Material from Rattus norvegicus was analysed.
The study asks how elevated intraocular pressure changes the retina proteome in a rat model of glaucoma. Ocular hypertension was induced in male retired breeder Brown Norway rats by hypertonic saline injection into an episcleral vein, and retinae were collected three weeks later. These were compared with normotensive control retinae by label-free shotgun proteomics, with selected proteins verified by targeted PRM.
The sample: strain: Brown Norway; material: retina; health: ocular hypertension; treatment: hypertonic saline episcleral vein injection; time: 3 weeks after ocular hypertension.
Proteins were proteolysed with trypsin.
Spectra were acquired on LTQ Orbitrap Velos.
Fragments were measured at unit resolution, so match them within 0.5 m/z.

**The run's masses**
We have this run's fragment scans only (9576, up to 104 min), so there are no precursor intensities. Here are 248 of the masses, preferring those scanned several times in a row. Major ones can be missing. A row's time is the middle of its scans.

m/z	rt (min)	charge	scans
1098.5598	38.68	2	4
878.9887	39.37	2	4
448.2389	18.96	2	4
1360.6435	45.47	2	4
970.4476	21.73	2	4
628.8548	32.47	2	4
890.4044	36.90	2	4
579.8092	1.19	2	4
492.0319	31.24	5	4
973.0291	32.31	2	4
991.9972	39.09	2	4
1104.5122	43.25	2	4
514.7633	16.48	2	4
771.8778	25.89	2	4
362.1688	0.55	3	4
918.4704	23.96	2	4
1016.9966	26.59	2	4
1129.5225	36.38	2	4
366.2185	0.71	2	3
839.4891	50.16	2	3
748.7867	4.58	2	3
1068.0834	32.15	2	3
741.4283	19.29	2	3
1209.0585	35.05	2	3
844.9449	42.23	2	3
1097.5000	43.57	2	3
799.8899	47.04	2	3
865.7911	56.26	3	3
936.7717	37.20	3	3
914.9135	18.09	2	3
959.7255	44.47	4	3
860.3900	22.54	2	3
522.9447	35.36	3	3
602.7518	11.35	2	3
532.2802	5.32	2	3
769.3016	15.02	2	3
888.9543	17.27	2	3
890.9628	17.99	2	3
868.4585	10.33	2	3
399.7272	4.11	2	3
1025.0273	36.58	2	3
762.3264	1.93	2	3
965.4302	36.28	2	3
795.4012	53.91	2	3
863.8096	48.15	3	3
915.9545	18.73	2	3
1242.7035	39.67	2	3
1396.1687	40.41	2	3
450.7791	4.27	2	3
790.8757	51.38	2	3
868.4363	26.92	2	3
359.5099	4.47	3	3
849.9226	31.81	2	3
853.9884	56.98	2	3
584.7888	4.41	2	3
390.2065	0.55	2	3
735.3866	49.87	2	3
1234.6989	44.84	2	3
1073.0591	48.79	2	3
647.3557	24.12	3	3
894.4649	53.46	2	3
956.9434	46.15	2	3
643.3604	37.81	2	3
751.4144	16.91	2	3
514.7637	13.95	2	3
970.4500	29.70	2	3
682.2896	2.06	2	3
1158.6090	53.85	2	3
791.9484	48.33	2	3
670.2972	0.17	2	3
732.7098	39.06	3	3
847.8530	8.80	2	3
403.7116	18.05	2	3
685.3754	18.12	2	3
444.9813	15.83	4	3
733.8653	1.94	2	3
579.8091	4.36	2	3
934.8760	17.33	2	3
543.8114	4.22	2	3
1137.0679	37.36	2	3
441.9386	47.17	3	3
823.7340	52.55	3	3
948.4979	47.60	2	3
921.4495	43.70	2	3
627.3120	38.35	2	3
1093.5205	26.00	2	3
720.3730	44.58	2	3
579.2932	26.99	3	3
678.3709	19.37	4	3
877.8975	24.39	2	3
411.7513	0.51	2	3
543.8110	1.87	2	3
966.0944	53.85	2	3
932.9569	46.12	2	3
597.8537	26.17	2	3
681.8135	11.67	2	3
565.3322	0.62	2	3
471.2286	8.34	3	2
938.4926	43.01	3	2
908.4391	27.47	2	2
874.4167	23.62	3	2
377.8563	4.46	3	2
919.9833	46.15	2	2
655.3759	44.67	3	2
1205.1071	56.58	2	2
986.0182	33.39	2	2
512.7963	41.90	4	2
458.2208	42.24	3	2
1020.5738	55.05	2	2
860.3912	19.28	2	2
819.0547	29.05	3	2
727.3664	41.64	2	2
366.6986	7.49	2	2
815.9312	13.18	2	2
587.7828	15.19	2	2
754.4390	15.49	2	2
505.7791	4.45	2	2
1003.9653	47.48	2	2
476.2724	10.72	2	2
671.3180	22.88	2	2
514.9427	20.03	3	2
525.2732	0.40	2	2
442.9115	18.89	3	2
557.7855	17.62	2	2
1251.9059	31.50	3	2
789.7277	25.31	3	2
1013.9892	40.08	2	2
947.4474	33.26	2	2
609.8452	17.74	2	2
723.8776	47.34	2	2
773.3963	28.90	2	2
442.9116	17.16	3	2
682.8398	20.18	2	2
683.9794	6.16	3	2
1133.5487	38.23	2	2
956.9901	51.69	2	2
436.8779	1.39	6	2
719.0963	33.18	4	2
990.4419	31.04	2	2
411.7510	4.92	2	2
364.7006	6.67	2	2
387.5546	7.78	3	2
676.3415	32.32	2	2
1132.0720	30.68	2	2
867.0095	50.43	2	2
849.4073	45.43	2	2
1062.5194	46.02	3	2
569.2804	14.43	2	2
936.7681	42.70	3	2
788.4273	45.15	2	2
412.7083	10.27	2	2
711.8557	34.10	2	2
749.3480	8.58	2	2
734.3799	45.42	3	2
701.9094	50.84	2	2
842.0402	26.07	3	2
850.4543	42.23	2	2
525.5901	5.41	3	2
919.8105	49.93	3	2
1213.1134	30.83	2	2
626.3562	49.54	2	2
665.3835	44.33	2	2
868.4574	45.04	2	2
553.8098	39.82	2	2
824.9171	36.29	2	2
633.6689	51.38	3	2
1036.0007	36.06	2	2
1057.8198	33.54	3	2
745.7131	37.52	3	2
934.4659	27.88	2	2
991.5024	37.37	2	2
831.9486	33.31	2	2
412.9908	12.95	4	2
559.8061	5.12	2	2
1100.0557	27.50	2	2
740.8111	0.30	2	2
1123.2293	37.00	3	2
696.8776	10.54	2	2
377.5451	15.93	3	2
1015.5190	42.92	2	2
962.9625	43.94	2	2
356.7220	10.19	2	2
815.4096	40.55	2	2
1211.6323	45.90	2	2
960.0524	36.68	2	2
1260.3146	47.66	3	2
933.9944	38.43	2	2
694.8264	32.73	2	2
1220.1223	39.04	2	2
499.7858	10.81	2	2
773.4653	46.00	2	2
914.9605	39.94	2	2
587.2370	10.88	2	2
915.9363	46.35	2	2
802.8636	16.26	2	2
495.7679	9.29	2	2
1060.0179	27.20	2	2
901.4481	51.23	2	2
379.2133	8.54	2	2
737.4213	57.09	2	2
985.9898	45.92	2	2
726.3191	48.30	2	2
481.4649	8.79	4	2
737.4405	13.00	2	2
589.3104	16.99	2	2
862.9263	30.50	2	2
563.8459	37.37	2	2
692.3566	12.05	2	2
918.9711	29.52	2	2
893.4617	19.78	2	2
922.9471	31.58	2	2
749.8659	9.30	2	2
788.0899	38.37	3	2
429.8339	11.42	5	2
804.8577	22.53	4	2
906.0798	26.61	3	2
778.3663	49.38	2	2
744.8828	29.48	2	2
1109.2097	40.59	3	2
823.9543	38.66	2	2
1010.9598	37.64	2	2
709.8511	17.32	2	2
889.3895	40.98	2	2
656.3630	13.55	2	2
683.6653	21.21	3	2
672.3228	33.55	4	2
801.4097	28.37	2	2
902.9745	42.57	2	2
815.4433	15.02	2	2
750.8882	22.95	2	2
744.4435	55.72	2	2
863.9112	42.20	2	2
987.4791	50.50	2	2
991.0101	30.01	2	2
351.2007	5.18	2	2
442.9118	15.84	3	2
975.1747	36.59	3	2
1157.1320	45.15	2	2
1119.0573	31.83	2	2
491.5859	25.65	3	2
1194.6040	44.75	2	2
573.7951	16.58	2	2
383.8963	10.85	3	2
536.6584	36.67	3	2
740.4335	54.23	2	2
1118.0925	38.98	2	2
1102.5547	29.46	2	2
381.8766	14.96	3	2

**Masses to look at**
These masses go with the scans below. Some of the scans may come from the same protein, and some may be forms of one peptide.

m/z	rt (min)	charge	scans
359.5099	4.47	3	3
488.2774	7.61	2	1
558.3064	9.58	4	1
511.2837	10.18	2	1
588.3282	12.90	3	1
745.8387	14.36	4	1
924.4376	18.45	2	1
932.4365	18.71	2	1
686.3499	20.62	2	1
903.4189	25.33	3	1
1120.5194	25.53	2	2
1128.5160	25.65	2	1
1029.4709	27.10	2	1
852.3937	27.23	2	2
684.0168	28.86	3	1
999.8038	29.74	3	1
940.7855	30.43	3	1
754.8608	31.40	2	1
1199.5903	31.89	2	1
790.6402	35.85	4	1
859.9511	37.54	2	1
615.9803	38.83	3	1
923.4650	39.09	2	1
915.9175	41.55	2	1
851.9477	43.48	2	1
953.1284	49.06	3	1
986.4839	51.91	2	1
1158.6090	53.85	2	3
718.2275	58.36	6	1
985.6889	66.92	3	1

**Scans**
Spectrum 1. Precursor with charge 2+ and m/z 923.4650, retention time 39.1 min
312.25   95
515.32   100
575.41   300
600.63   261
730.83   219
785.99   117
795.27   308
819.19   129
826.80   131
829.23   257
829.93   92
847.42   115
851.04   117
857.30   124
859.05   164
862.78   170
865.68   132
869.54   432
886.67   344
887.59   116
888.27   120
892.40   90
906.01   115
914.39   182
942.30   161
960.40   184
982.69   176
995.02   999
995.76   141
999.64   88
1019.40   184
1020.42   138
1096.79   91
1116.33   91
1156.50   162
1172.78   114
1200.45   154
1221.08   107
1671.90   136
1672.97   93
Annotation: y4+ = 575.41; y7+ = 886.67; y8+ = 999.64; y10++ = 600.63; y12++ = 730.83; y13++ = 795.27; b8+ = 847.42; b9+ = 960.40; b11+ = 1156.50; b15+ = 1671.90; y7-NH3+ = 869.54; y8-NH3+ = 982.69; y13-H2O++ = 785.99; parent-H2O++ = 914.39; y7+ M+1 = 887.59; b15+ M+1 = 1672.97
Best match: GAEEMETVIPVDIMRR - firm
Source protein: Parkinson disease protein 7 homolog (Park7, O88767)

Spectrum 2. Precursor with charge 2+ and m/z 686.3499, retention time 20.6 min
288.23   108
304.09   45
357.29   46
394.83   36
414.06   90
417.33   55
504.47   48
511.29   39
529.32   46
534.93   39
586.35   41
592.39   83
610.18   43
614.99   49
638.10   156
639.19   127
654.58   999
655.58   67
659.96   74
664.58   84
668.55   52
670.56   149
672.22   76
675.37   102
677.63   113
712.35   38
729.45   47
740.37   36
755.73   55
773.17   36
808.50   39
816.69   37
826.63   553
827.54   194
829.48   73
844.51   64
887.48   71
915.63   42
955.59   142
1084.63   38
Annotation: y2+ = 288.23; y4+ = 504.47; y6+ = 729.45; y7+ = 826.63; y7++ = 414.06; y9++ = 534.93; b2+ = 304.09; b6+ = 740.37; b9+ = 1084.63; y7-H2O+ = 808.50; b4-NH3+ = 529.32; y8+ or b8+ = 955.59; parent-H2O++ = 677.63; y7+ M+1 = 827.54
Best match: (ac)-M(ox)NLEPPKSEIR - firm
Source protein: Rhodopsin-sensitive cGMP 3',5'-cyclic phosphodiesterase subunit gamma (Pde6g, A6HLC9)

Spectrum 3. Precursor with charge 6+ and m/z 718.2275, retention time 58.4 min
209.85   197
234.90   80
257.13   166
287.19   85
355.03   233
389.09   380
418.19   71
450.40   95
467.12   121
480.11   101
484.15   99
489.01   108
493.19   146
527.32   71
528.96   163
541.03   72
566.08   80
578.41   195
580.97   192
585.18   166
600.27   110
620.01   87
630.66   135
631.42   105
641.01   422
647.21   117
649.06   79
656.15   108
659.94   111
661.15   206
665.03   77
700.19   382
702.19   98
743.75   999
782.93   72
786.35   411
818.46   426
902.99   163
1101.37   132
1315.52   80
Annotation: no assignments
Best match: no confident match

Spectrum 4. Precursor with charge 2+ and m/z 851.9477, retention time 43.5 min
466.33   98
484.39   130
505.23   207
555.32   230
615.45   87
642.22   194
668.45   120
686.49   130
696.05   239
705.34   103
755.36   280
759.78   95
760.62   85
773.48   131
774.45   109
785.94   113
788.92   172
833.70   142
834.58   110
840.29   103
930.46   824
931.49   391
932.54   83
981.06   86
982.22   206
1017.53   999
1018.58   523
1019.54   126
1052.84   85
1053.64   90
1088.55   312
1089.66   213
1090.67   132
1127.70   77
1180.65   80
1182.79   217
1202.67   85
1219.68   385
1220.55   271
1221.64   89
Annotation: y4+ = 505.23; y6+ = 705.34; y8+ = 930.46; y9+ = 1017.53; y10+ = 1088.55; y11+ = 1219.68; b5+ = 484.39; b6+ = 615.45; b7+ = 686.49; b8+ = 773.48; b5-H2O+ = 466.33; b7-H2O+ = 668.45; b12-H2O+ = 1180.65; y8+ M+1 = 931.49; y9+ M+1 = 1018.58; y10+ M+1 = 1089.66; y11+ M+1 = 1220.55
Best match: ALLSVMASPQSLC(cam)GLR - good
Source protein: Alpha-2-macroglobulin (A2m, P06238)

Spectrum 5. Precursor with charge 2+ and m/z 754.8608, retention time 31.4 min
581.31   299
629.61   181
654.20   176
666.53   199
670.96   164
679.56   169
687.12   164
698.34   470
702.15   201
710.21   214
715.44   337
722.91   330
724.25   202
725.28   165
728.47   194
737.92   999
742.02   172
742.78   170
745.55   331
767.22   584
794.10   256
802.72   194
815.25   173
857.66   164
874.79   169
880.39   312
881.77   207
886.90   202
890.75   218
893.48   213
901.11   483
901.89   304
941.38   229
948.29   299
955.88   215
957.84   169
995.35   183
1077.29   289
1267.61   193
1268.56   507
Annotation: y4+ = 581.31; y5+ = 767.22; y6+ = 880.39; y7+ = 995.35; y10+ = 1267.61; y11++ = 698.34; b7-H2O+ = 724.25; parent-H2O++ = 745.55
Best match: LQGNTDLWNEYR - firm
Source protein: RCG25289 (Epm2aip1, A6I3J2)

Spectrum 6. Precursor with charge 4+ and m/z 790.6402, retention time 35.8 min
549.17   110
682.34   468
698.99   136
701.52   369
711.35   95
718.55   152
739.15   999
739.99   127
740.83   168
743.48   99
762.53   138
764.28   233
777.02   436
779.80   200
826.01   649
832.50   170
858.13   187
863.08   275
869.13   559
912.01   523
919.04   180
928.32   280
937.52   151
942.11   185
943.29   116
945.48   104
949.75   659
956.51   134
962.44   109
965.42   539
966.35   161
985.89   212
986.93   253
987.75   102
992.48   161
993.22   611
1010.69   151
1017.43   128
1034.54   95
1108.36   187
Annotation: no assignments
Best match: none found

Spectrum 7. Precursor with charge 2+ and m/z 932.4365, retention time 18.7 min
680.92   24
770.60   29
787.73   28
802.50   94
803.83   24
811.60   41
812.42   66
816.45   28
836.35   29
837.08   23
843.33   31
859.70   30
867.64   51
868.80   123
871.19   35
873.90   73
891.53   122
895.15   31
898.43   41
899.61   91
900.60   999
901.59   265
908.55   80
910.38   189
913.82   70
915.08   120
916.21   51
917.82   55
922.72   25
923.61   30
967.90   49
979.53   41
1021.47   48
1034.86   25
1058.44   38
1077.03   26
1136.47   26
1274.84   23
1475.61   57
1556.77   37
Annotation: y9+ = 1021.47; y10+ = 1136.47; y13+ = 1475.61; y15++ = 868.80; b7+ = 843.33; parent-H2O++ = 923.61
Best match: KLM(ox)HMADTIEEGTM(ox)PK - tentative; KLMHM(ox)ADTIEEGTM(ox)PK - speculative
Source protein: G protein subunit alpha transducin 1 (Gnat1, D3ZSS5)

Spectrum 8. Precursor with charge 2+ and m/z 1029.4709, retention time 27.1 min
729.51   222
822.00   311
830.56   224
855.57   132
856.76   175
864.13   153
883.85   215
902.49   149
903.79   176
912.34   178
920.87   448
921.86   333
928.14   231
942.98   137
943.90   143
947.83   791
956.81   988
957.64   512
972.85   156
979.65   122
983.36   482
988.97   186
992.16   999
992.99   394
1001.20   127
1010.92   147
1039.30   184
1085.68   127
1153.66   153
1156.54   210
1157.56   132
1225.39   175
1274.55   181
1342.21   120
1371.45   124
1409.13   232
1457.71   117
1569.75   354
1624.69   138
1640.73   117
Annotation: y11+ = 902.49; b9+ = 1085.68; b10+ = 1156.54; b15+ = 1569.75; b16+ = 1640.73; b18++ = 920.87; b20++ = 992.16; b19++ or b8+ = 956.81; b10+ M+1 = 1157.56
Best match: RLQN(deam)GEQEEAGAGDLAAEAAG - fair; RLQ(deam)NGEQEEAGAGDLAAEAAG - speculative; RLQNGEQ(deam)EEAGAGDLAAEAAG - speculative
Source protein: Guanylyl cyclase-activating protein 1 (Guca1a, A6JIK4), if the peptide is right

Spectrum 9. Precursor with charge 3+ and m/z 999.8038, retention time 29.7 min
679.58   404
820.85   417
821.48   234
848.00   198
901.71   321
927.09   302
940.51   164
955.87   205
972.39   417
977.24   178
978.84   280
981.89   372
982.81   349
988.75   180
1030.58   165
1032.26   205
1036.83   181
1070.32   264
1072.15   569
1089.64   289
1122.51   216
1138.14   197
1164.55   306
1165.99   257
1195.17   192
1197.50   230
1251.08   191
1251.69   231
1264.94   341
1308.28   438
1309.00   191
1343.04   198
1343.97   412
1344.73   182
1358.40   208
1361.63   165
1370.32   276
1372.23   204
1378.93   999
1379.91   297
Annotation: y15++ = 679.58; y19++ = 901.71; y22++ = 1036.83; y23++ = 1072.15; y26++ = 1251.08; y28++ = 1343.04; y29++ = 1378.93; b16++ = 820.85; b19++ = 955.87
Best match: LQAALDNEAGGRPAM(ox)EPGN(deam)GSLDLGGDAAGR - tentative
Source protein: Heterogeneous nuclear ribonucleoprotein U (Hnrnpu, Q6IMY8), if the peptide is right

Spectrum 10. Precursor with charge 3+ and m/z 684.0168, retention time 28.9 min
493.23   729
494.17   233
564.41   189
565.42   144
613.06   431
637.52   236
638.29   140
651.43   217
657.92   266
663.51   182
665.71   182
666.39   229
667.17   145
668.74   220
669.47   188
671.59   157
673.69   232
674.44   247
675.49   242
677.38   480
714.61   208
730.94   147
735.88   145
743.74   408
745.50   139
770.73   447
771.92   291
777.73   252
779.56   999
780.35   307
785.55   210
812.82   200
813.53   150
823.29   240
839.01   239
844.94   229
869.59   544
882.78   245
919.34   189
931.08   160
Annotation: y4+ = 493.23; y5+ = 564.41; y6+ = 677.38; b17++ = 743.74; b18++ = 779.56; y4+ M+1 = 494.17
Best match: SGGSGTGKGAVSAEQVIAGFNR - tentative
Source protein: Prefoldin subunit 2 (Pfdn2, B0BN18), if the peptide is right

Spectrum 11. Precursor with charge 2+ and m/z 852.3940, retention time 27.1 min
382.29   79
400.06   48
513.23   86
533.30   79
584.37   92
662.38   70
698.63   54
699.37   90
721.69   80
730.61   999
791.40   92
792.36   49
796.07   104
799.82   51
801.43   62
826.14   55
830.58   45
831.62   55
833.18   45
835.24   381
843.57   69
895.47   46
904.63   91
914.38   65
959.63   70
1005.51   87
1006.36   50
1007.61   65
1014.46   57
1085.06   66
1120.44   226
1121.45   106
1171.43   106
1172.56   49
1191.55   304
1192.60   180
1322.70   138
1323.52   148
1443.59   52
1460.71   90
Annotation: y5+ = 533.30; y6+ = 662.38; y7+ = 791.40; y8+ = 904.63; y9+ = 1005.51; y10+ = 1120.44; y11+ = 1191.55; y12+ = 1322.70; y13++ = 730.61; y14++ = 796.07; b3+ = 382.29; b4+ = 513.23; b5+ = 584.37; b6+ = 699.37; b10+ = 1171.43; b13+ = 1460.71; b8-H2O+ = 895.47; a9+ = 1014.46; parent-H2O++ = 843.57; y7+ M+1 = 792.36; y9+ M+1 = 1006.36; y10+ M+1 = 1121.45; b10+ M+1 = 1172.56; y11+ M+1 = 1192.60
Best match: LMHMADTIEEGTMPK - firm
Source protein: G protein subunit alpha transducin 1 (Gnat1, D3ZSS5)

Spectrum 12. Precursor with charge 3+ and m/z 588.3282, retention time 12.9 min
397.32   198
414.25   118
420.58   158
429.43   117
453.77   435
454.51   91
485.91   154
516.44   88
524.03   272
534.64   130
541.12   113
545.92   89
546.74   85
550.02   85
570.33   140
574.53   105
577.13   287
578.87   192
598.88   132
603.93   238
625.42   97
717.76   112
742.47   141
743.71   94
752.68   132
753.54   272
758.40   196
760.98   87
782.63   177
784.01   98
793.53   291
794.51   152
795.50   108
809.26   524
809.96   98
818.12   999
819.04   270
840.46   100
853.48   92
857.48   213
Annotation: y7+ = 793.53; y8++ = 453.77; y11++ = 603.93; y14++ = 782.63; y15++ = 818.12; b7+ = 742.47; b8+ = 857.48; b8++ = 429.43; b9++ = 485.91; b10++ = 534.64; b11++ = 598.88; b14++ = 752.68; b15++ = 809.26; y7+ M+1 = 794.51
Best match: KAEVEGKDLPEHAVLK - firm
Source protein: Heterogeneous nuclear ribonucleoprotein U (Hnrnpu, Q6IMY8)

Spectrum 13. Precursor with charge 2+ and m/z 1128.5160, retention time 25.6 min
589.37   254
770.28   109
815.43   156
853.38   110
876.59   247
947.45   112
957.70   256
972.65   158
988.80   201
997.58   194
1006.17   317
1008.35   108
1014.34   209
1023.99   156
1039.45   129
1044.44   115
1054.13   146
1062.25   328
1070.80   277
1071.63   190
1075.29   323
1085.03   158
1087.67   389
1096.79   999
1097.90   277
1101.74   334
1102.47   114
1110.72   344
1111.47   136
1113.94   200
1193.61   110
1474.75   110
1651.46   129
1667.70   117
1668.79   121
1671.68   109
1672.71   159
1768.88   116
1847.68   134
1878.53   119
Annotation: y5+ = 589.37; y8+ = 876.59; y14+ = 1671.68; y16++ = 957.70; b8+ = 972.65; b14+ = 1667.70; b15+ = 1768.88; b17++ = 1006.17; y18-H2O++ = 1062.25; b9-H2O+ = 1101.74; b9-NH3+ = 1102.47; b14+ M+1 = 1668.79
Best match: DVKEIYSHM(ox)TC(cam)ATDTQNVK - good
Source protein: G protein subunit alpha transducin 1 (Gnat1, D3ZSS5)

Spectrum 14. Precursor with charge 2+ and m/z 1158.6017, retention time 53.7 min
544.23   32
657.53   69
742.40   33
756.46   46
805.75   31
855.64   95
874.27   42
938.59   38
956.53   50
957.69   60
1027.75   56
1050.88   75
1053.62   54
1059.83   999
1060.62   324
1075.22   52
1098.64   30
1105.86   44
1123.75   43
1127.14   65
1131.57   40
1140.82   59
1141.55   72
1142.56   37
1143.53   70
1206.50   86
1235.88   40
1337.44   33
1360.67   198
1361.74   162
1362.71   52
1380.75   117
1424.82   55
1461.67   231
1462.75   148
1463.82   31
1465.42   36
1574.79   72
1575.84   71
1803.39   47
Annotation: y12+ = 1360.67; y13+ = 1461.67; y14+ = 1574.79; y19++ = 1059.83; b7+ = 742.40; b8+ = 855.64; b9+ = 956.53; b10+ = 1053.62; y10-H2O+ = 1131.57; b9-H2O+ = 938.59; b13-H2O+ = 1424.82; y12+ M+1 = 1361.74; y13+ M+1 = 1462.75; y14+ M+1 = 1575.84
Best match: VVPM(ox)ADIITPNQFEAELLSGR - good
Source protein: Pyridoxal kinase (Pdxk, O35331)

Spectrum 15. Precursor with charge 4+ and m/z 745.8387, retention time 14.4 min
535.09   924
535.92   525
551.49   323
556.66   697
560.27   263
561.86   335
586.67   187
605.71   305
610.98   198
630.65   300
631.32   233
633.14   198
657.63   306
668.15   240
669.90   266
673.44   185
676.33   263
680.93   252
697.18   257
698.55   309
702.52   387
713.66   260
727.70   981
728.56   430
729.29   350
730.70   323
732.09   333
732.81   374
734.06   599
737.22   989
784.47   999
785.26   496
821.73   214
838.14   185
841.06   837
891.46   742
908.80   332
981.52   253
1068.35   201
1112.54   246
Annotation: y8+ = 981.52; y9+ = 1068.35; y12++ = 676.33; y14++ = 784.47; y15++ = 841.06; y16++ = 891.46; y19+++ or b6+ = 713.66
Best match: IKVENEENDQTLSEPGESSKEENC(cam)SK - good
Source protein: Swi5-dependent recombination DNA repair protein 1 homolog (Sfr1, Q6TXG9)

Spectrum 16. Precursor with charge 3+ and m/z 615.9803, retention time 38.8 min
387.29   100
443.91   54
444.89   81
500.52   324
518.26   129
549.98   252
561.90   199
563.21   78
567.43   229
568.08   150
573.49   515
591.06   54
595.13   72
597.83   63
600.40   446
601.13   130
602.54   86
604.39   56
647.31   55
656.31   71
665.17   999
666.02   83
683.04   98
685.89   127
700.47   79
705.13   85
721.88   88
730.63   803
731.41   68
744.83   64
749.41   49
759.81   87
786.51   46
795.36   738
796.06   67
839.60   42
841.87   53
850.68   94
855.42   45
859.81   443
The same neutral mass as scan 1, at another charge and at about the same time. Recurring here: that scan's y10++, y12++ and y13++.
Annotation: y8++ = 500.52; y9++ = 549.98; y10++ = 600.40; y11++ = 665.17; y12++ = 730.63; y13++ = 795.36; y14++ = 859.81; y14+++ = 573.49; b4+ = 387.29; b5+ = 518.26; b6+ = 647.31; b14-H2O++ = 749.41
Best match: GAEEMETVIPVDIMRR - firm
Source protein: Parkinson disease protein 7 homolog (Park7, O88767)

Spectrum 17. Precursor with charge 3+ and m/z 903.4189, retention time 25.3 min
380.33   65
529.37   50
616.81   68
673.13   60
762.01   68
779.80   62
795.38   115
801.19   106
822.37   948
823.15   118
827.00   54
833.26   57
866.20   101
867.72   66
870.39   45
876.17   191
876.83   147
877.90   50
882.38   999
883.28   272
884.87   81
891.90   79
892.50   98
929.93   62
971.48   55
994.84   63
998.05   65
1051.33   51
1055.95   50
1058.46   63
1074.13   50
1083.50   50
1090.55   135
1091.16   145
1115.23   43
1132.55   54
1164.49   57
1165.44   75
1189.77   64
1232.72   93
Annotation: y10++ = 616.81; y21+++ = 822.37; y22+++ = 866.20; b9+ = 1058.46; b19++ or y19++ = 1090.55; y10+ or y21++ = 1232.72
Best match: LMHM(ox)ADTIEEGTMPKEM(ox)SDIIQR - tentative; LM(ox)HMADTIEEGTMPKEM(ox)SDIIQR - speculative; LMHMADTIEEGTM(ox)PKEM(ox)SDIIQR - speculative
Source protein: G protein subunit alpha transducin 1 (Gnat1, D3ZSS5)

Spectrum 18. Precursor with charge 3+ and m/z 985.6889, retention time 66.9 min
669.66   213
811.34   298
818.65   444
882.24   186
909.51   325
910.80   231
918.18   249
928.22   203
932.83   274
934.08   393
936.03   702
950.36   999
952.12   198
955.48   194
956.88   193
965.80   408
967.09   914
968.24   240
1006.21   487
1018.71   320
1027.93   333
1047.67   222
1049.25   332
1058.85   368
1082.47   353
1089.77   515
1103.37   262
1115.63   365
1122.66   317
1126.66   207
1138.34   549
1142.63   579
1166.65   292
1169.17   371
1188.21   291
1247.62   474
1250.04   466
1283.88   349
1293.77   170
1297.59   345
Annotation: no assignments
Best match: none found

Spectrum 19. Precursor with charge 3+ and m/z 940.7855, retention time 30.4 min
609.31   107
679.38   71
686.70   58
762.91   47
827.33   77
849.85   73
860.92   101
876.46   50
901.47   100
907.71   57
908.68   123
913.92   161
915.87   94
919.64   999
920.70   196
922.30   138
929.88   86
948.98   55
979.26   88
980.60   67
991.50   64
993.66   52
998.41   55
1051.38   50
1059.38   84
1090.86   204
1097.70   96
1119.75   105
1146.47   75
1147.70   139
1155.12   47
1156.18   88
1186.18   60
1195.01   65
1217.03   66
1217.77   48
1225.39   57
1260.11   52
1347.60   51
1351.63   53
Annotation: y8+ = 991.50; y9+ = 1119.75; y10++ = 609.31; y19++ = 1090.86; y20++ = 1156.18; b7+ = 827.33; b16++ = 915.87
Best match: KLMHMADTIEEGTM(ox)PKEMSDIIQR - tentative; KLMHM(ox)ADTIEEGTMPKEMSDIIQR - speculative; KLM(ox)HMADTIEEGTMPKEMSDIIQR - speculative
Source protein: G protein subunit alpha transducin 1 (Gnat1, D3ZSS5)

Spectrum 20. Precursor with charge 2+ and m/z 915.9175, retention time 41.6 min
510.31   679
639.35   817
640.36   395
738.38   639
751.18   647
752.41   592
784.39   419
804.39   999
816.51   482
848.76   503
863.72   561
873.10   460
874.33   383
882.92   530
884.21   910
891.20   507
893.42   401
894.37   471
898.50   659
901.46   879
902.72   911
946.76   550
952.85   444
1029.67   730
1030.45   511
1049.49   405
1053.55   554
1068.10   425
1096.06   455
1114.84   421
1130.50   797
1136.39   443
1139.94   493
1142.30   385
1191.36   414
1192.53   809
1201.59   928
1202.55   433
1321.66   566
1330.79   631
Annotation: y4+ = 510.31; y5+ = 639.35; y6+ = 738.38; y7+ = 901.46; y8+ = 1029.67; y9+ = 1130.50; y10+ = 1201.59; y11+ = 1330.79; b11+ = 1192.53; b12+ = 1321.66; b8-H2O+ = 784.39; y5+ M+1 = 640.36; y10+ M+1 = 1202.55
Best match: VTGNEEATQYVEGMFR - firm
Source protein: Guanylyl cyclase-activating protein 2 (Guca1b, A6JIK6)

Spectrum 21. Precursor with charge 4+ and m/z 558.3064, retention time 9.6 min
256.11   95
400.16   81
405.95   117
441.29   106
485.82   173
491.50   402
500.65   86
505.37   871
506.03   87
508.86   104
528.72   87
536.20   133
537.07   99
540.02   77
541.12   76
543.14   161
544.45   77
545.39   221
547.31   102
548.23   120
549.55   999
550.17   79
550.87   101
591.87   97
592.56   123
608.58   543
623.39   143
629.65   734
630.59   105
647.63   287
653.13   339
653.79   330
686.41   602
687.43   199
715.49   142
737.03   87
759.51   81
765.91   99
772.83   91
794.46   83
Annotation: y12++ = 608.58; y14+++ = 491.50; y17+++ = 591.87; y18+++ = 629.65; y19+++ = 653.13; b6+ = 545.39; b8+ = 759.51; b15++ = 765.91; b16+++ = 543.14; b20+++ = 653.79; b3-H2O+ = 256.11; y20+++ or b21+++ = 686.41
Best match: SSVALSVDKKPTSTKPSSSAPR - firm
Source protein: Microtubule-associated protein 4 (Map4, Q5M7W5)

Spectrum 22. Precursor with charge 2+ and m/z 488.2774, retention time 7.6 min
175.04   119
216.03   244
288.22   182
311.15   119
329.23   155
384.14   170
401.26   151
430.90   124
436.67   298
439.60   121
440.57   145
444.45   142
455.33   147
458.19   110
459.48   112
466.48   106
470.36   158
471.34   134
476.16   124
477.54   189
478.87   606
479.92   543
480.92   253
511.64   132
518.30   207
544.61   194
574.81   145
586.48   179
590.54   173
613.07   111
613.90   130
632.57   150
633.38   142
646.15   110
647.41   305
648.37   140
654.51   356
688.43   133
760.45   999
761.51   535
Annotation: y1+ = 175.04; y2+ = 288.22; y4+ = 518.30; y5+ = 647.41; y6+ = 760.45; b2+ = 216.03; b3+ = 329.23; b4+ = 458.19; b6+ = 688.43; b3-H2O+ = 311.15; parent-H2O++ = 478.87; y5+ M+1 = 648.37; y6+ M+1 = 761.51
Best match: SKIETELR - firm
Source protein: Calcyclin-binding protein (Cacybp, Q6AYK6)

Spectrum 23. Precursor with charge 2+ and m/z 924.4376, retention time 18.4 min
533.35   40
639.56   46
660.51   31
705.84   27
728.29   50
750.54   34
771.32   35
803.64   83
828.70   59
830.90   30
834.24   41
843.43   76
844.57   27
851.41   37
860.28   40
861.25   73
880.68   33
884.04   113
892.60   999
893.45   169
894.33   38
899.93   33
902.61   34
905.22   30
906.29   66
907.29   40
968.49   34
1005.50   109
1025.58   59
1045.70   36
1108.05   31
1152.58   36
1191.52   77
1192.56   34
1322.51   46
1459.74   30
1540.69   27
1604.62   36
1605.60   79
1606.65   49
Compared with scan 11, this peptide measures about 144.09 Da heavier. Shared peaks include that scan's y5+, y9+, y11+ and y12+. Shifted by that mass: that scan's b5+ to 728.29 (b6+ here), b6+ to 843.43 (b7+ here), b13+ to 1604.62 (b14+ here).
Annotation: y5+ = 533.35; y9+ = 1005.50; y11+ = 1191.52; y12+ = 1322.51; y13+ = 1459.74; y14++ = 803.64; y15++ = 860.28; b6+ = 728.29; b7+ = 843.43; b14+ = 1604.62; b7+ M+1 = 844.57; y11+ M+1 = 1192.56
Best match: KLM(ox)HMADTIEEGTMPK - good
Source protein: G protein subunit alpha transducin 1 (Gnat1, D3ZSS5)

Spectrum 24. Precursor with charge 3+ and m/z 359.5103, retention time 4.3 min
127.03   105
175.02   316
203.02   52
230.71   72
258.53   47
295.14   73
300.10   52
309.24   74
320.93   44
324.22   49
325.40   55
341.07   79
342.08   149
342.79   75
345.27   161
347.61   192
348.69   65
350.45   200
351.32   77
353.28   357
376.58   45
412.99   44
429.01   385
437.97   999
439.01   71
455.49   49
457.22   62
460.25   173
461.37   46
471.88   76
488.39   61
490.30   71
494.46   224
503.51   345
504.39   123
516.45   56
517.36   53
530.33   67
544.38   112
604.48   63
Annotation: y1+ = 175.02; y3+ = 345.27; y4+ = 460.25; y4++ = 230.71; y5++ = 295.14; y7++ = 437.97; y8++ = 503.51; b2+ = 203.02; b4+ = 488.39; b5++ = 309.24; y8-H2O++ = 494.46; b3-NH3+ = 342.08; y4+ M+1 = 461.37
Best match: AMREEN(deam)GLR - firm
Source protein: Glutamine synthetase (Glul, P09606)

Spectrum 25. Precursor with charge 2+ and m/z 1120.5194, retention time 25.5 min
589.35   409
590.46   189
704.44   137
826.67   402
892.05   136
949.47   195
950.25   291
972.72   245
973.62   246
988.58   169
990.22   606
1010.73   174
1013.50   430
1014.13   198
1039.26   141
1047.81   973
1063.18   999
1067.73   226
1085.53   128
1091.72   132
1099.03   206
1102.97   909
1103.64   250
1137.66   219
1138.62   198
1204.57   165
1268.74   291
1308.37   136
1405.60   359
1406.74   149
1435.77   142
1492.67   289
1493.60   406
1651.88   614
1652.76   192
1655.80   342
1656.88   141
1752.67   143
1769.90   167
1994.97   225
Compared with scan 13, the neutral mass is about 15.99 Da lighter. The peaks in common include scan 13's b8+ and y5+. Shifted by that mass, divided by the ion's charge: that scan's b14+ to 1651.88, b15+ to 1752.67, y14+ to 1655.80, y16++ to 949.47.
Annotation: y5+ = 589.35; y6+ = 704.44; y10+ = 1137.66; y11+ = 1268.74; y12+ = 1405.60; y13+ = 1492.67; y14+ = 1655.80; y16++ = 949.47; y17++ = 1013.50; y18++ = 1063.18; b8+ = 972.72; b9+ = 1103.64; b10+ = 1204.57; b12+ = 1435.77; b14+ = 1651.88; b14++ = 826.67; b15+ = 1752.67; b17+ = 1994.97; b18++ = 1047.81; b9-H2O+ = 1085.53; y5+ M+1 = 590.46; y10+ M+1 = 1138.62; y12+ M+1 = 1406.74; b14+ M+1 = 1652.76; y14+ M+1 = 1656.88
Best match: DVKEIYSHMTC(cam)ATDTQNVK - firm
Source protein: G protein subunit alpha transducin 1 (Gnat1, D3ZSS5)

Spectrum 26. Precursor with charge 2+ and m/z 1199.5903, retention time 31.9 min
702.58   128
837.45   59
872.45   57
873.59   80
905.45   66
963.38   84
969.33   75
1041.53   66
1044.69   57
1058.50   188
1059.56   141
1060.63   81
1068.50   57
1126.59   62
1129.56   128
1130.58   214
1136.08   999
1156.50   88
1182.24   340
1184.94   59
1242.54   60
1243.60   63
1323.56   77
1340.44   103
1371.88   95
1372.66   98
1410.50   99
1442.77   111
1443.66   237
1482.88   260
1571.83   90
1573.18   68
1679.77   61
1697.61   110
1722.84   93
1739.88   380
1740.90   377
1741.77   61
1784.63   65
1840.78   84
Annotation: y9+ = 872.45; y11+ = 1058.50; y12+ = 1129.56; y13+ = 1242.54; y14+ = 1371.88; y15+ = 1442.77; y16+ = 1571.83; y18+ = 1739.88; y19+ = 1840.78; b13+ = 1156.50; y11-NH3+ = 1041.53; y18-NH3+ = 1722.84; y24-H2O++ = 1126.59; b15-NH3+ = 1323.56; b19-NH3+ = 1679.77; y11+ M+1 = 1059.56; y18+ M+1 = 1740.90
Best match: GAPASSSTPAEAELAGEGISVNTGPK - good
Source protein: Phosducin-like protein (Pdcl, Q63737)

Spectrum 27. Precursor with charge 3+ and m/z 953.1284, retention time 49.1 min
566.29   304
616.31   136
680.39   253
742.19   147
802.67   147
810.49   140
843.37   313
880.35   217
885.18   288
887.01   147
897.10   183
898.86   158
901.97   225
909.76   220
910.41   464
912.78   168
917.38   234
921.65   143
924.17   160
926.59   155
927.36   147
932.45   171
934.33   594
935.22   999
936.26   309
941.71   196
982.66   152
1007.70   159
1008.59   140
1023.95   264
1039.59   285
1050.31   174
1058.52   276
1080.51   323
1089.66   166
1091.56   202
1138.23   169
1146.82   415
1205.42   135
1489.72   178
Annotation: y4+ = 566.29; y5+ = 680.39; y6+ = 843.37; y8+ = 1091.56; y18++ = 1058.52; b10+ = 1039.59; b20++ = 1089.66; b21++ = 1146.82; b16-H2O++ = 810.49; b20-H2O++ = 1080.51; y15++ or y24+++ = 910.41
Best match: EKNAIGEPTVPSTLAEEFTYNPFM(ox)R - good
Source protein: Hydroxyacylglutathione hydrolase, mitochondrial (Hagh, A6HCX7)

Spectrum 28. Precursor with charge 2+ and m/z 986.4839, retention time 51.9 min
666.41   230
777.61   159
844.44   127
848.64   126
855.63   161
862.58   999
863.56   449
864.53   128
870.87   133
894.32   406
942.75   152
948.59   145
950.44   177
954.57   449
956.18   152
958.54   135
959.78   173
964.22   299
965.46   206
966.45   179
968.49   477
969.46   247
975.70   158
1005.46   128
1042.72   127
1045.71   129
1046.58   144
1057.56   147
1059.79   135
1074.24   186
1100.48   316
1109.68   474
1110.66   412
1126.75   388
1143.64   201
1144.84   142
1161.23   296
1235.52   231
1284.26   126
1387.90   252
Annotation: no assignments
Best match: not identified

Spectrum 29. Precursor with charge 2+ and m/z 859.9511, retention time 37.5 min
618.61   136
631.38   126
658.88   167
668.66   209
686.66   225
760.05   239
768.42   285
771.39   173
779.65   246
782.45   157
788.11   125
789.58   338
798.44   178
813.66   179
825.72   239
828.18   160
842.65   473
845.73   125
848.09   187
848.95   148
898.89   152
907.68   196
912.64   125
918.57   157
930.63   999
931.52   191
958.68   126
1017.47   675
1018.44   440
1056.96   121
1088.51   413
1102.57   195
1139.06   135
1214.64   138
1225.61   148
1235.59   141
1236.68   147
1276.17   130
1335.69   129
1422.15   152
Compared with scan 4, the neutral mass is about 16.01 Da heavier. Recurring here: scan 4's y8+, y9+ and y10+. Shifted by that mass: that scan's b6+ to 631.38, b8+ to 789.58, y11+ to 1235.59.
Annotation: y8+ = 930.63; y9+ = 1017.47; y10+ = 1088.51; y11+ = 1235.59; b6+ = 631.38; b8+ = 789.58; b12+ = 1214.64; y8-H2O+ = 912.64; b8-H2O+ = 771.39; y5+ or y11++ = 618.61; y8+ M+1 = 931.52; y9+ M+1 = 1018.44
Best match: ALLSVM(ox)ASPQSLC(cam)GLR - good
Source protein: Alpha-2-macroglobulin (A2m, P06238)

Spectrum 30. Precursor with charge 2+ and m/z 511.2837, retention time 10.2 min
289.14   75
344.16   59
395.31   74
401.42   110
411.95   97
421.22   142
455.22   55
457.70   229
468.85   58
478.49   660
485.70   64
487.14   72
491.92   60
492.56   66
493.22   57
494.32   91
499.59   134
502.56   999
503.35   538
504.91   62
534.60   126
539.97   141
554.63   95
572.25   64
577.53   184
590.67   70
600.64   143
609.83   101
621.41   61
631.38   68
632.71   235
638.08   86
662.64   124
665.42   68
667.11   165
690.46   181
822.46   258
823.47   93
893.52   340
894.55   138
Annotation: no assignments
Best match: unidentified

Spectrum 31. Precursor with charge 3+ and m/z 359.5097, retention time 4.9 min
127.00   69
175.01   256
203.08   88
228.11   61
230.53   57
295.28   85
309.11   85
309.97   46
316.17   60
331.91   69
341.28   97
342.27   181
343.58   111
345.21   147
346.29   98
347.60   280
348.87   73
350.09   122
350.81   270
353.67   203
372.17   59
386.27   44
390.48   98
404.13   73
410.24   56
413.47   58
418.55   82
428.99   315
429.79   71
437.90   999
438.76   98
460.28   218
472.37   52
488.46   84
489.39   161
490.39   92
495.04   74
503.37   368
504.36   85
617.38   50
The same precursor as scan 24. The peaks in common include that scan's b2+, b5++, y3+, y4+, y4++, y5++, y7++ and y8++.
Annotation: y3+ = 345.21; y4+ = 460.28; y4++ = 230.53; y5++ = 295.28; y7++ = 437.90; y8++ = 503.37; b2+ = 203.08; b5+ = 617.38; b5++ = 309.11; y6-H2O++ = 350.81; b7-H2O++ = 386.27; y1+ or a2+ = 175.01; parent-H2O+++ = 353.67
Best match: AMREEN(deam)GLR - good
Source protein: Glutamine synthetase (Glul, P09606)

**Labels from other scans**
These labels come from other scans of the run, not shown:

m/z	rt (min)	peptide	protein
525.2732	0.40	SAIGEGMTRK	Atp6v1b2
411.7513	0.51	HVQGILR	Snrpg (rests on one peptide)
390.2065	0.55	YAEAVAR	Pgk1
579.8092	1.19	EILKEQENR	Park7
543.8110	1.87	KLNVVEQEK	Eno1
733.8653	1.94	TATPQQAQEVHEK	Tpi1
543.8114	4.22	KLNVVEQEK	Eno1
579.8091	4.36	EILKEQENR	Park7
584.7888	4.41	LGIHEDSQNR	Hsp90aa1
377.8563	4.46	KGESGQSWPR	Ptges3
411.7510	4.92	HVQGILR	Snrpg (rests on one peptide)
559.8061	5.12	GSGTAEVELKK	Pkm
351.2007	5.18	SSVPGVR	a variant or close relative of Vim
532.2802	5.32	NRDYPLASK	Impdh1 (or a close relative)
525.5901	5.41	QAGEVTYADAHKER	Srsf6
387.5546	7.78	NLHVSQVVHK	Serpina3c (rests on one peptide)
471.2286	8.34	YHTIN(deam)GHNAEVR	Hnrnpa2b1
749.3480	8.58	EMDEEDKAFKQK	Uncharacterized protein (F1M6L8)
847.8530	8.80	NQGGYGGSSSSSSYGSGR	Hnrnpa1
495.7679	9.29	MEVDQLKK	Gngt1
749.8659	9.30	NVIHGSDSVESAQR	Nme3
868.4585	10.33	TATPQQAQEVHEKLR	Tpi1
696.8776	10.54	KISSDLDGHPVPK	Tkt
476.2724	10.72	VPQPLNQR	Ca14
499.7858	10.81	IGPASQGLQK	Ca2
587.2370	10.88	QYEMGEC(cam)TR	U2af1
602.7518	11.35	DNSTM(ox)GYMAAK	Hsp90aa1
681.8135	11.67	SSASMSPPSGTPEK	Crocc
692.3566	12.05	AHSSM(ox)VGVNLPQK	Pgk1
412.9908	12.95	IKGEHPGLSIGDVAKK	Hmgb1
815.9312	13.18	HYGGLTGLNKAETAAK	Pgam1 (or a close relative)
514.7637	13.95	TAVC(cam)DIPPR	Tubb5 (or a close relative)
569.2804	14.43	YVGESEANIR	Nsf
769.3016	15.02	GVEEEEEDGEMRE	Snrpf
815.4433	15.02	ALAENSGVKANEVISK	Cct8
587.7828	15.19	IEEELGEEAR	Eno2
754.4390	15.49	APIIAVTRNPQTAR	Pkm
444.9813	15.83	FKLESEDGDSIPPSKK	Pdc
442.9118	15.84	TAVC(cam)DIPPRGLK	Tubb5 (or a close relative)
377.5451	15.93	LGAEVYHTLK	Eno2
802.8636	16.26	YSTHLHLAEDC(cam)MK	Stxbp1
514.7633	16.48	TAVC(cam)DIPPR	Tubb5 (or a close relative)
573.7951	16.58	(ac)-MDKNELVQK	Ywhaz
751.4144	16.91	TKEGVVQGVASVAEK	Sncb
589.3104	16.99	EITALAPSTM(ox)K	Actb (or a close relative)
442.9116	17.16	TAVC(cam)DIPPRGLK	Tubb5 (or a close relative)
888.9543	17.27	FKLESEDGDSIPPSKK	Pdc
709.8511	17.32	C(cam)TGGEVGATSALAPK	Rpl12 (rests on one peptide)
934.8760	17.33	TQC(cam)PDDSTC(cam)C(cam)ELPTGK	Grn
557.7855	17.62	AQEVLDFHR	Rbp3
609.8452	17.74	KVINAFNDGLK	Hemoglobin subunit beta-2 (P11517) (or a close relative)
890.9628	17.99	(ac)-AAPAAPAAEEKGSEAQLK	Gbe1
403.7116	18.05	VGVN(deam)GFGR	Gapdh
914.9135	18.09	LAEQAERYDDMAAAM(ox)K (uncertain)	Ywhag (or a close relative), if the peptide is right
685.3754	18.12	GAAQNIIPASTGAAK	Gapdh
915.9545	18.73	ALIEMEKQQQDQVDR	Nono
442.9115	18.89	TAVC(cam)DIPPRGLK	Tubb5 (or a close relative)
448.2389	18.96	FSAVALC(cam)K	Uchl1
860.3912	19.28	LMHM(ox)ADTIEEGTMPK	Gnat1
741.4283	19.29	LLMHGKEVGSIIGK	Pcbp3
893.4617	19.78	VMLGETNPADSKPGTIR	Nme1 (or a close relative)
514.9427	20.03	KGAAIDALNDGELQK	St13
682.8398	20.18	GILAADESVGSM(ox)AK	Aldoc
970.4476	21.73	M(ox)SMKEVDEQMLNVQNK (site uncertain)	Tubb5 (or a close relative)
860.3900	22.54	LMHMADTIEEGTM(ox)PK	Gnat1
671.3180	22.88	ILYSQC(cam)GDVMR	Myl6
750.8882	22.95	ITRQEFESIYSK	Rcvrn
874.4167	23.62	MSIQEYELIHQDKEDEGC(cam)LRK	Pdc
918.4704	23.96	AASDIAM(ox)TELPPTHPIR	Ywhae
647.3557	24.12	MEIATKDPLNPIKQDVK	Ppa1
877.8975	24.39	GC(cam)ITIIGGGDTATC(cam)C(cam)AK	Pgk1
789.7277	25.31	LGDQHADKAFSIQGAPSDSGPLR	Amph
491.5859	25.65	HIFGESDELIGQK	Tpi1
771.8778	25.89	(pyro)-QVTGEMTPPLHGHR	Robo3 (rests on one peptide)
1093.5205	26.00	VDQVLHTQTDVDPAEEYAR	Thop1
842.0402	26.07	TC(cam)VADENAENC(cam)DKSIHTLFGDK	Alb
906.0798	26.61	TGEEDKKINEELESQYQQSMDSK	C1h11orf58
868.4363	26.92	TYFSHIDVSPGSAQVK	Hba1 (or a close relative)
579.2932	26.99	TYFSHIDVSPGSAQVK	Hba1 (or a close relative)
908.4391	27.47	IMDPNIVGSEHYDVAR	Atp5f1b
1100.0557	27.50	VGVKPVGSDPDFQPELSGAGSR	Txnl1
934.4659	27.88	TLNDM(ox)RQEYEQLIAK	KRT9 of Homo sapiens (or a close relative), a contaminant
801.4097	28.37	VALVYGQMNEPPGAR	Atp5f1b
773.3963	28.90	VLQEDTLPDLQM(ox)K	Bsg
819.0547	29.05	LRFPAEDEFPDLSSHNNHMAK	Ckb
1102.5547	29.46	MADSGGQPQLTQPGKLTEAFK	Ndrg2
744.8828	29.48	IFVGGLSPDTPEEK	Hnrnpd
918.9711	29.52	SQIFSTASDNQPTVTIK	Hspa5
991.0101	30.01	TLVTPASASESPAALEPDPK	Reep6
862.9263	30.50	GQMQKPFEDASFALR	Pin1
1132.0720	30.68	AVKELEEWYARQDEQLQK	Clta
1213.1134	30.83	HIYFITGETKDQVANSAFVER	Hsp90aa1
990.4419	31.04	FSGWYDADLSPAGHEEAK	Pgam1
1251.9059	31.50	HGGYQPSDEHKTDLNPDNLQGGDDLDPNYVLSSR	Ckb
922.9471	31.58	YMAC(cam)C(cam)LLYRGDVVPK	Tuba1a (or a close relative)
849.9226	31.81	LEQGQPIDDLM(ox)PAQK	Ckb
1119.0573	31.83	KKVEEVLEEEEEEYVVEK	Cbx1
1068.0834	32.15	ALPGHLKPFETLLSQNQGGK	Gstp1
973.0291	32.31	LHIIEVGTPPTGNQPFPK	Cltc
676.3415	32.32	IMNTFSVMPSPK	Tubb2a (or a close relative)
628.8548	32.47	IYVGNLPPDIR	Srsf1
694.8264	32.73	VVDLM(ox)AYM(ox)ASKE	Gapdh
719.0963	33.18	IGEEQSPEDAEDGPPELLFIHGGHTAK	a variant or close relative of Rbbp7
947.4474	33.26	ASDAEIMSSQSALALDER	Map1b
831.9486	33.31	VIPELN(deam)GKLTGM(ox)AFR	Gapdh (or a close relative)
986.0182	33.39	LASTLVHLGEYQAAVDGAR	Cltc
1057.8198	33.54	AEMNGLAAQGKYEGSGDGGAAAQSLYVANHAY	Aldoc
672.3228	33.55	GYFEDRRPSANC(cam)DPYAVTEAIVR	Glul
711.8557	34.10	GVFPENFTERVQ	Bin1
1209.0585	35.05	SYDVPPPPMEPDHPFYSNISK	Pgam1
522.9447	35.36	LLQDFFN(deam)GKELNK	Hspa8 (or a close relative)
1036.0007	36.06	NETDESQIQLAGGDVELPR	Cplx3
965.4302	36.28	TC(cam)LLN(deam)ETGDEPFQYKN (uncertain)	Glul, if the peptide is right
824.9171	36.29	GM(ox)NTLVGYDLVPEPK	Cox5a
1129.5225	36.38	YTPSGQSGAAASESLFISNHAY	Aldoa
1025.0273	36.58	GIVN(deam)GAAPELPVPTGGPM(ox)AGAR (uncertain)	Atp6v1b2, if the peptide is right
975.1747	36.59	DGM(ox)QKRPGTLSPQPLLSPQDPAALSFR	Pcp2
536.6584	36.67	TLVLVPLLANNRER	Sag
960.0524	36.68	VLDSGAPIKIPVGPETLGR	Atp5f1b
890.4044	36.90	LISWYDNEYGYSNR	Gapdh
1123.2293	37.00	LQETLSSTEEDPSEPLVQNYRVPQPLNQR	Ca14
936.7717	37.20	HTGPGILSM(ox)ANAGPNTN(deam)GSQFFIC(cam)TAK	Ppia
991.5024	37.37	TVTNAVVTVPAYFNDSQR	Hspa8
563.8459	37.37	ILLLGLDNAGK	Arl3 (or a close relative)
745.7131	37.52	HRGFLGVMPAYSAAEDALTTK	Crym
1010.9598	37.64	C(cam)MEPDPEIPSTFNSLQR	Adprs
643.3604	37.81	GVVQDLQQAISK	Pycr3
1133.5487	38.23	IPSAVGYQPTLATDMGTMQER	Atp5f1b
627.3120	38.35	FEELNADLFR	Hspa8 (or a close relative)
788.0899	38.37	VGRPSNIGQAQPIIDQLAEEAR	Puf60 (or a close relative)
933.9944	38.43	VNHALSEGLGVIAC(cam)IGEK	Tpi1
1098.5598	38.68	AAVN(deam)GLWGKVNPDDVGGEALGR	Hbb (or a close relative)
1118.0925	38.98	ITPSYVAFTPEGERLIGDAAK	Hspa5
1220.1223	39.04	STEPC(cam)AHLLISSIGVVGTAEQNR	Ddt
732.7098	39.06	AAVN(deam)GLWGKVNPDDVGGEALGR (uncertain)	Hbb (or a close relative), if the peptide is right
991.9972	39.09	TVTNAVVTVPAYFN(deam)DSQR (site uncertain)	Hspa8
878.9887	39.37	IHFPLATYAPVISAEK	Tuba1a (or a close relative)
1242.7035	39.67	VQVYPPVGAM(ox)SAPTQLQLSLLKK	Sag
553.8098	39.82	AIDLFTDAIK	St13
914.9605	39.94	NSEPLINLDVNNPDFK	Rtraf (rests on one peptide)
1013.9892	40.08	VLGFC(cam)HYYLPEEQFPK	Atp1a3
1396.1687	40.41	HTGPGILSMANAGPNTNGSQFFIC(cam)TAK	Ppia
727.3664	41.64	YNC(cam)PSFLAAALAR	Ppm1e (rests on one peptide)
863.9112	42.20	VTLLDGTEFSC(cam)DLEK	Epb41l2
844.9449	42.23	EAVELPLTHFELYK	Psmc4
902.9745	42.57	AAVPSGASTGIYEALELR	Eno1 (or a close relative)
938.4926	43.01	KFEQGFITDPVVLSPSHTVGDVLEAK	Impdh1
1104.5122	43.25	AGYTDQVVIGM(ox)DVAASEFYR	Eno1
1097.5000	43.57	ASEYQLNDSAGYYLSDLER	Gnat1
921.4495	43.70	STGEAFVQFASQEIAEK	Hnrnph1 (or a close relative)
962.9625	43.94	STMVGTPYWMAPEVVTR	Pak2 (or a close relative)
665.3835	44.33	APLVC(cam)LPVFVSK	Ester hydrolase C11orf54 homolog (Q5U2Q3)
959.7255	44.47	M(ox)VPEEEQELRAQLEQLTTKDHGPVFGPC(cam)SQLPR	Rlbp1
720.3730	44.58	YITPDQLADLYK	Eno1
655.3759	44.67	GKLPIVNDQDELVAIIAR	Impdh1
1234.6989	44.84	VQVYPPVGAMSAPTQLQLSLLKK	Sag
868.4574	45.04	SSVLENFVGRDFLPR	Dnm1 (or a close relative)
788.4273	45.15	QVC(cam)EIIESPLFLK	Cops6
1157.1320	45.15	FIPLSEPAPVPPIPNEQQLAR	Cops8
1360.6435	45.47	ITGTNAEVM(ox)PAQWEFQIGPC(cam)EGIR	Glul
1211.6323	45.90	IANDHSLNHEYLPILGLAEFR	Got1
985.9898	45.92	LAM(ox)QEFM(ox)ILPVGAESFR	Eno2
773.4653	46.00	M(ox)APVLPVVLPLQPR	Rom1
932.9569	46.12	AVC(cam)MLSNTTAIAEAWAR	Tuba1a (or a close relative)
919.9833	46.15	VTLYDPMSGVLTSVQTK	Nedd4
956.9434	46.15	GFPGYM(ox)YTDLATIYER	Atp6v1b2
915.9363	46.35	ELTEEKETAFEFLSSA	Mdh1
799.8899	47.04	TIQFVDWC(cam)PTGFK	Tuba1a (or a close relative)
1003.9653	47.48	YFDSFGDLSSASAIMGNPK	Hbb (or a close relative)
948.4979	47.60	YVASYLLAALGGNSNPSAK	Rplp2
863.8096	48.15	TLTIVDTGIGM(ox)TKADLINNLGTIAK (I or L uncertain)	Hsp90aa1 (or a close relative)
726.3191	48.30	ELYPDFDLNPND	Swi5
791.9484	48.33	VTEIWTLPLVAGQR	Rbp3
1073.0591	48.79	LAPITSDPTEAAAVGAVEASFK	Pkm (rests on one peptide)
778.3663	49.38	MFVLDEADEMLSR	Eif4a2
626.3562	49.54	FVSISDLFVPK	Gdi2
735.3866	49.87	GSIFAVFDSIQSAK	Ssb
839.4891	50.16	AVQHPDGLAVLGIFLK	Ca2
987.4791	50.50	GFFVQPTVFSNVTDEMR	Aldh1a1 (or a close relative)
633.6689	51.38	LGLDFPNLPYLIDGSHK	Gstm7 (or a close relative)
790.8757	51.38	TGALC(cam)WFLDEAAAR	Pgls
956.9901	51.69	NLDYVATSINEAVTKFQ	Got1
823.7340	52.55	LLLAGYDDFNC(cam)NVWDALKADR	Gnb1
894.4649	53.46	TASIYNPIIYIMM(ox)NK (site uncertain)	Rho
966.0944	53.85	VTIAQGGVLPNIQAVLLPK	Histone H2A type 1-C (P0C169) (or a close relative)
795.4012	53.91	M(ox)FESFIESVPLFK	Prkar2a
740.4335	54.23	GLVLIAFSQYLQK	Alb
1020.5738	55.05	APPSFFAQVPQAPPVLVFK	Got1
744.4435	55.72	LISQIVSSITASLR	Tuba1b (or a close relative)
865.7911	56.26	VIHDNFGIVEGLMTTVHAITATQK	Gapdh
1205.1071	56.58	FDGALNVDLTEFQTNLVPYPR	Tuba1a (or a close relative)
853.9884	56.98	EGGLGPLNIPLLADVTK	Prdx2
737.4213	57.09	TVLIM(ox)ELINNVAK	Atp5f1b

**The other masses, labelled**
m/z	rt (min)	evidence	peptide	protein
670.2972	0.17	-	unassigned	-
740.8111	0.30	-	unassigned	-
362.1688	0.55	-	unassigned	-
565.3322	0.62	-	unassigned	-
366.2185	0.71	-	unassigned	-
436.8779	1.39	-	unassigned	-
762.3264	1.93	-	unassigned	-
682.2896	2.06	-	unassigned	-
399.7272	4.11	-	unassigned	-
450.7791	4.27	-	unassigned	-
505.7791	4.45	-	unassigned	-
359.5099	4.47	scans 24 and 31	AMREEN(deam)GLR	Glul
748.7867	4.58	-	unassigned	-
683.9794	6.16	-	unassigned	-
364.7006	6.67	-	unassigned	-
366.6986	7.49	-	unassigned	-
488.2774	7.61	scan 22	SKIETELR	Cacybp
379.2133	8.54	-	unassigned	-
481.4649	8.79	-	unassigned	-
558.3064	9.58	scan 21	SSVALSVDKKPTSTKPSSSAPR	Map4
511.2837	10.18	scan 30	unassigned	-
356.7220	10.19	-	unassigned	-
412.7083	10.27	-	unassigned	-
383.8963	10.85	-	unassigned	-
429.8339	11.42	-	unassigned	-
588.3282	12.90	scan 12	KAEVEGKDLPEHAVLK	Hnrnpu
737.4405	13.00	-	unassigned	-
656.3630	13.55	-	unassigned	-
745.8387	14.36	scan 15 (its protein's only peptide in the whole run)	IKVENEENDQTLSEPGESSKEENC(cam)SK	Sfr1 (rests on one peptide)
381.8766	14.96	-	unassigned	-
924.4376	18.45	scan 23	KLM(ox)HMADTIEEGTMPK	Gnat1
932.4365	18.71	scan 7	KLM(ox)HMADTIEEGTM(ox)PK (site uncertain)	Gnat1
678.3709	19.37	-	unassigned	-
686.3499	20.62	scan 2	(ac)-M(ox)NLEPPKSEIR	Pde6g
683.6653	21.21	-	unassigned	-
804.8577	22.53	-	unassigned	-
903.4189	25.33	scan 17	LMHM(ox)ADTIEEGTMPKEM(ox)SDIIQR (site uncertain)	Gnat1
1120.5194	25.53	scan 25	DVKEIYSHMTC(cam)ATDTQNVK	Gnat1
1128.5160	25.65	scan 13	DVKEIYSHM(ox)TC(cam)ATDTQNVK	Gnat1
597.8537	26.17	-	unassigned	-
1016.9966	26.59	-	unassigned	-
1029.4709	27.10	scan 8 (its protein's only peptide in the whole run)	RLQN(deam)GEQEEAGAGDLAAEAAG (uncertain)	Guca1a, if the peptide is right (rests on one peptide)
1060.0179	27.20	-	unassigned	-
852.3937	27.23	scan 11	LMHMADTIEEGTMPK	Gnat1
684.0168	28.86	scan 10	SGGSGTGKGAVSAEQVIAGFNR (uncertain)	Pfdn2, if the peptide is right
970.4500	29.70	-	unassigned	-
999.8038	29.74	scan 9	LQAALDNEAGGRPAM(ox)EPGN(deam)GSLDLGGDAAGR (only a guess)	Hnrnpu, if the peptide is right
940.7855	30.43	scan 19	KLMHMADTIEEGTM(ox)PKEMSDIIQR (site uncertain)	Gnat1
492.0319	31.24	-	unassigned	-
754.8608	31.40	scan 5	LQGNTDLWNEYR	Epm2aip1
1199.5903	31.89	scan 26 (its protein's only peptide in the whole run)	GAPASSSTPAEAELAGEGISVNTGPK	Pdcl (rests on one peptide)
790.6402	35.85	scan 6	unassigned	-
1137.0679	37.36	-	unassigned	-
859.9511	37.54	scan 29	ALLSVM(ox)ASPQSLC(cam)GLR	A2m
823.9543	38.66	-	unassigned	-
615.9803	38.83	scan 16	GAEEMETVIPVDIMRR	Park7
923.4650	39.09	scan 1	GAEEMETVIPVDIMRR	Park7
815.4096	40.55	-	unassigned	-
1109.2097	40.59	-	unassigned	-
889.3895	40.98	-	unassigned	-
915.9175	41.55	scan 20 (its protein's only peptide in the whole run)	VTGNEEATQYVEGMFR	Guca1b (rests on one peptide)
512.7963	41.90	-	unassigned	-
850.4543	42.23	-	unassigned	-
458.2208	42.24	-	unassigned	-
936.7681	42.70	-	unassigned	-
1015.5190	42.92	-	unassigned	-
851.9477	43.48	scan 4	ALLSVMASPQSLC(cam)GLR	A2m
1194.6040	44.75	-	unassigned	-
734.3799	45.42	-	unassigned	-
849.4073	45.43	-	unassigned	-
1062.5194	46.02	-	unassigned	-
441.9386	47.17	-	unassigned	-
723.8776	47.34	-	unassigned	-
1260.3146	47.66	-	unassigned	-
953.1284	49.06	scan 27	EKNAIGEPTVPSTLAEEFTYNPFM(ox)R	Hagh
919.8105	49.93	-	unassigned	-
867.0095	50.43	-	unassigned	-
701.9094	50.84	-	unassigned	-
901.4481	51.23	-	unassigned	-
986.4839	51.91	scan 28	unassigned	-
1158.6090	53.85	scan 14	VVPM(ox)ADIITPNQFEAELLSGR	Pdxk
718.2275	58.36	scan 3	unassigned	-
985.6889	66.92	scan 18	unassigned	-

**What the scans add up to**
- Scans 7, 11, 13, 17, 19, 23 and 25: 5 peptides of G protein subunit alpha transducin 1 (Gnat1, D3ZSS5). These scans cover residues 102-125 and 311-329 of its 350 residues.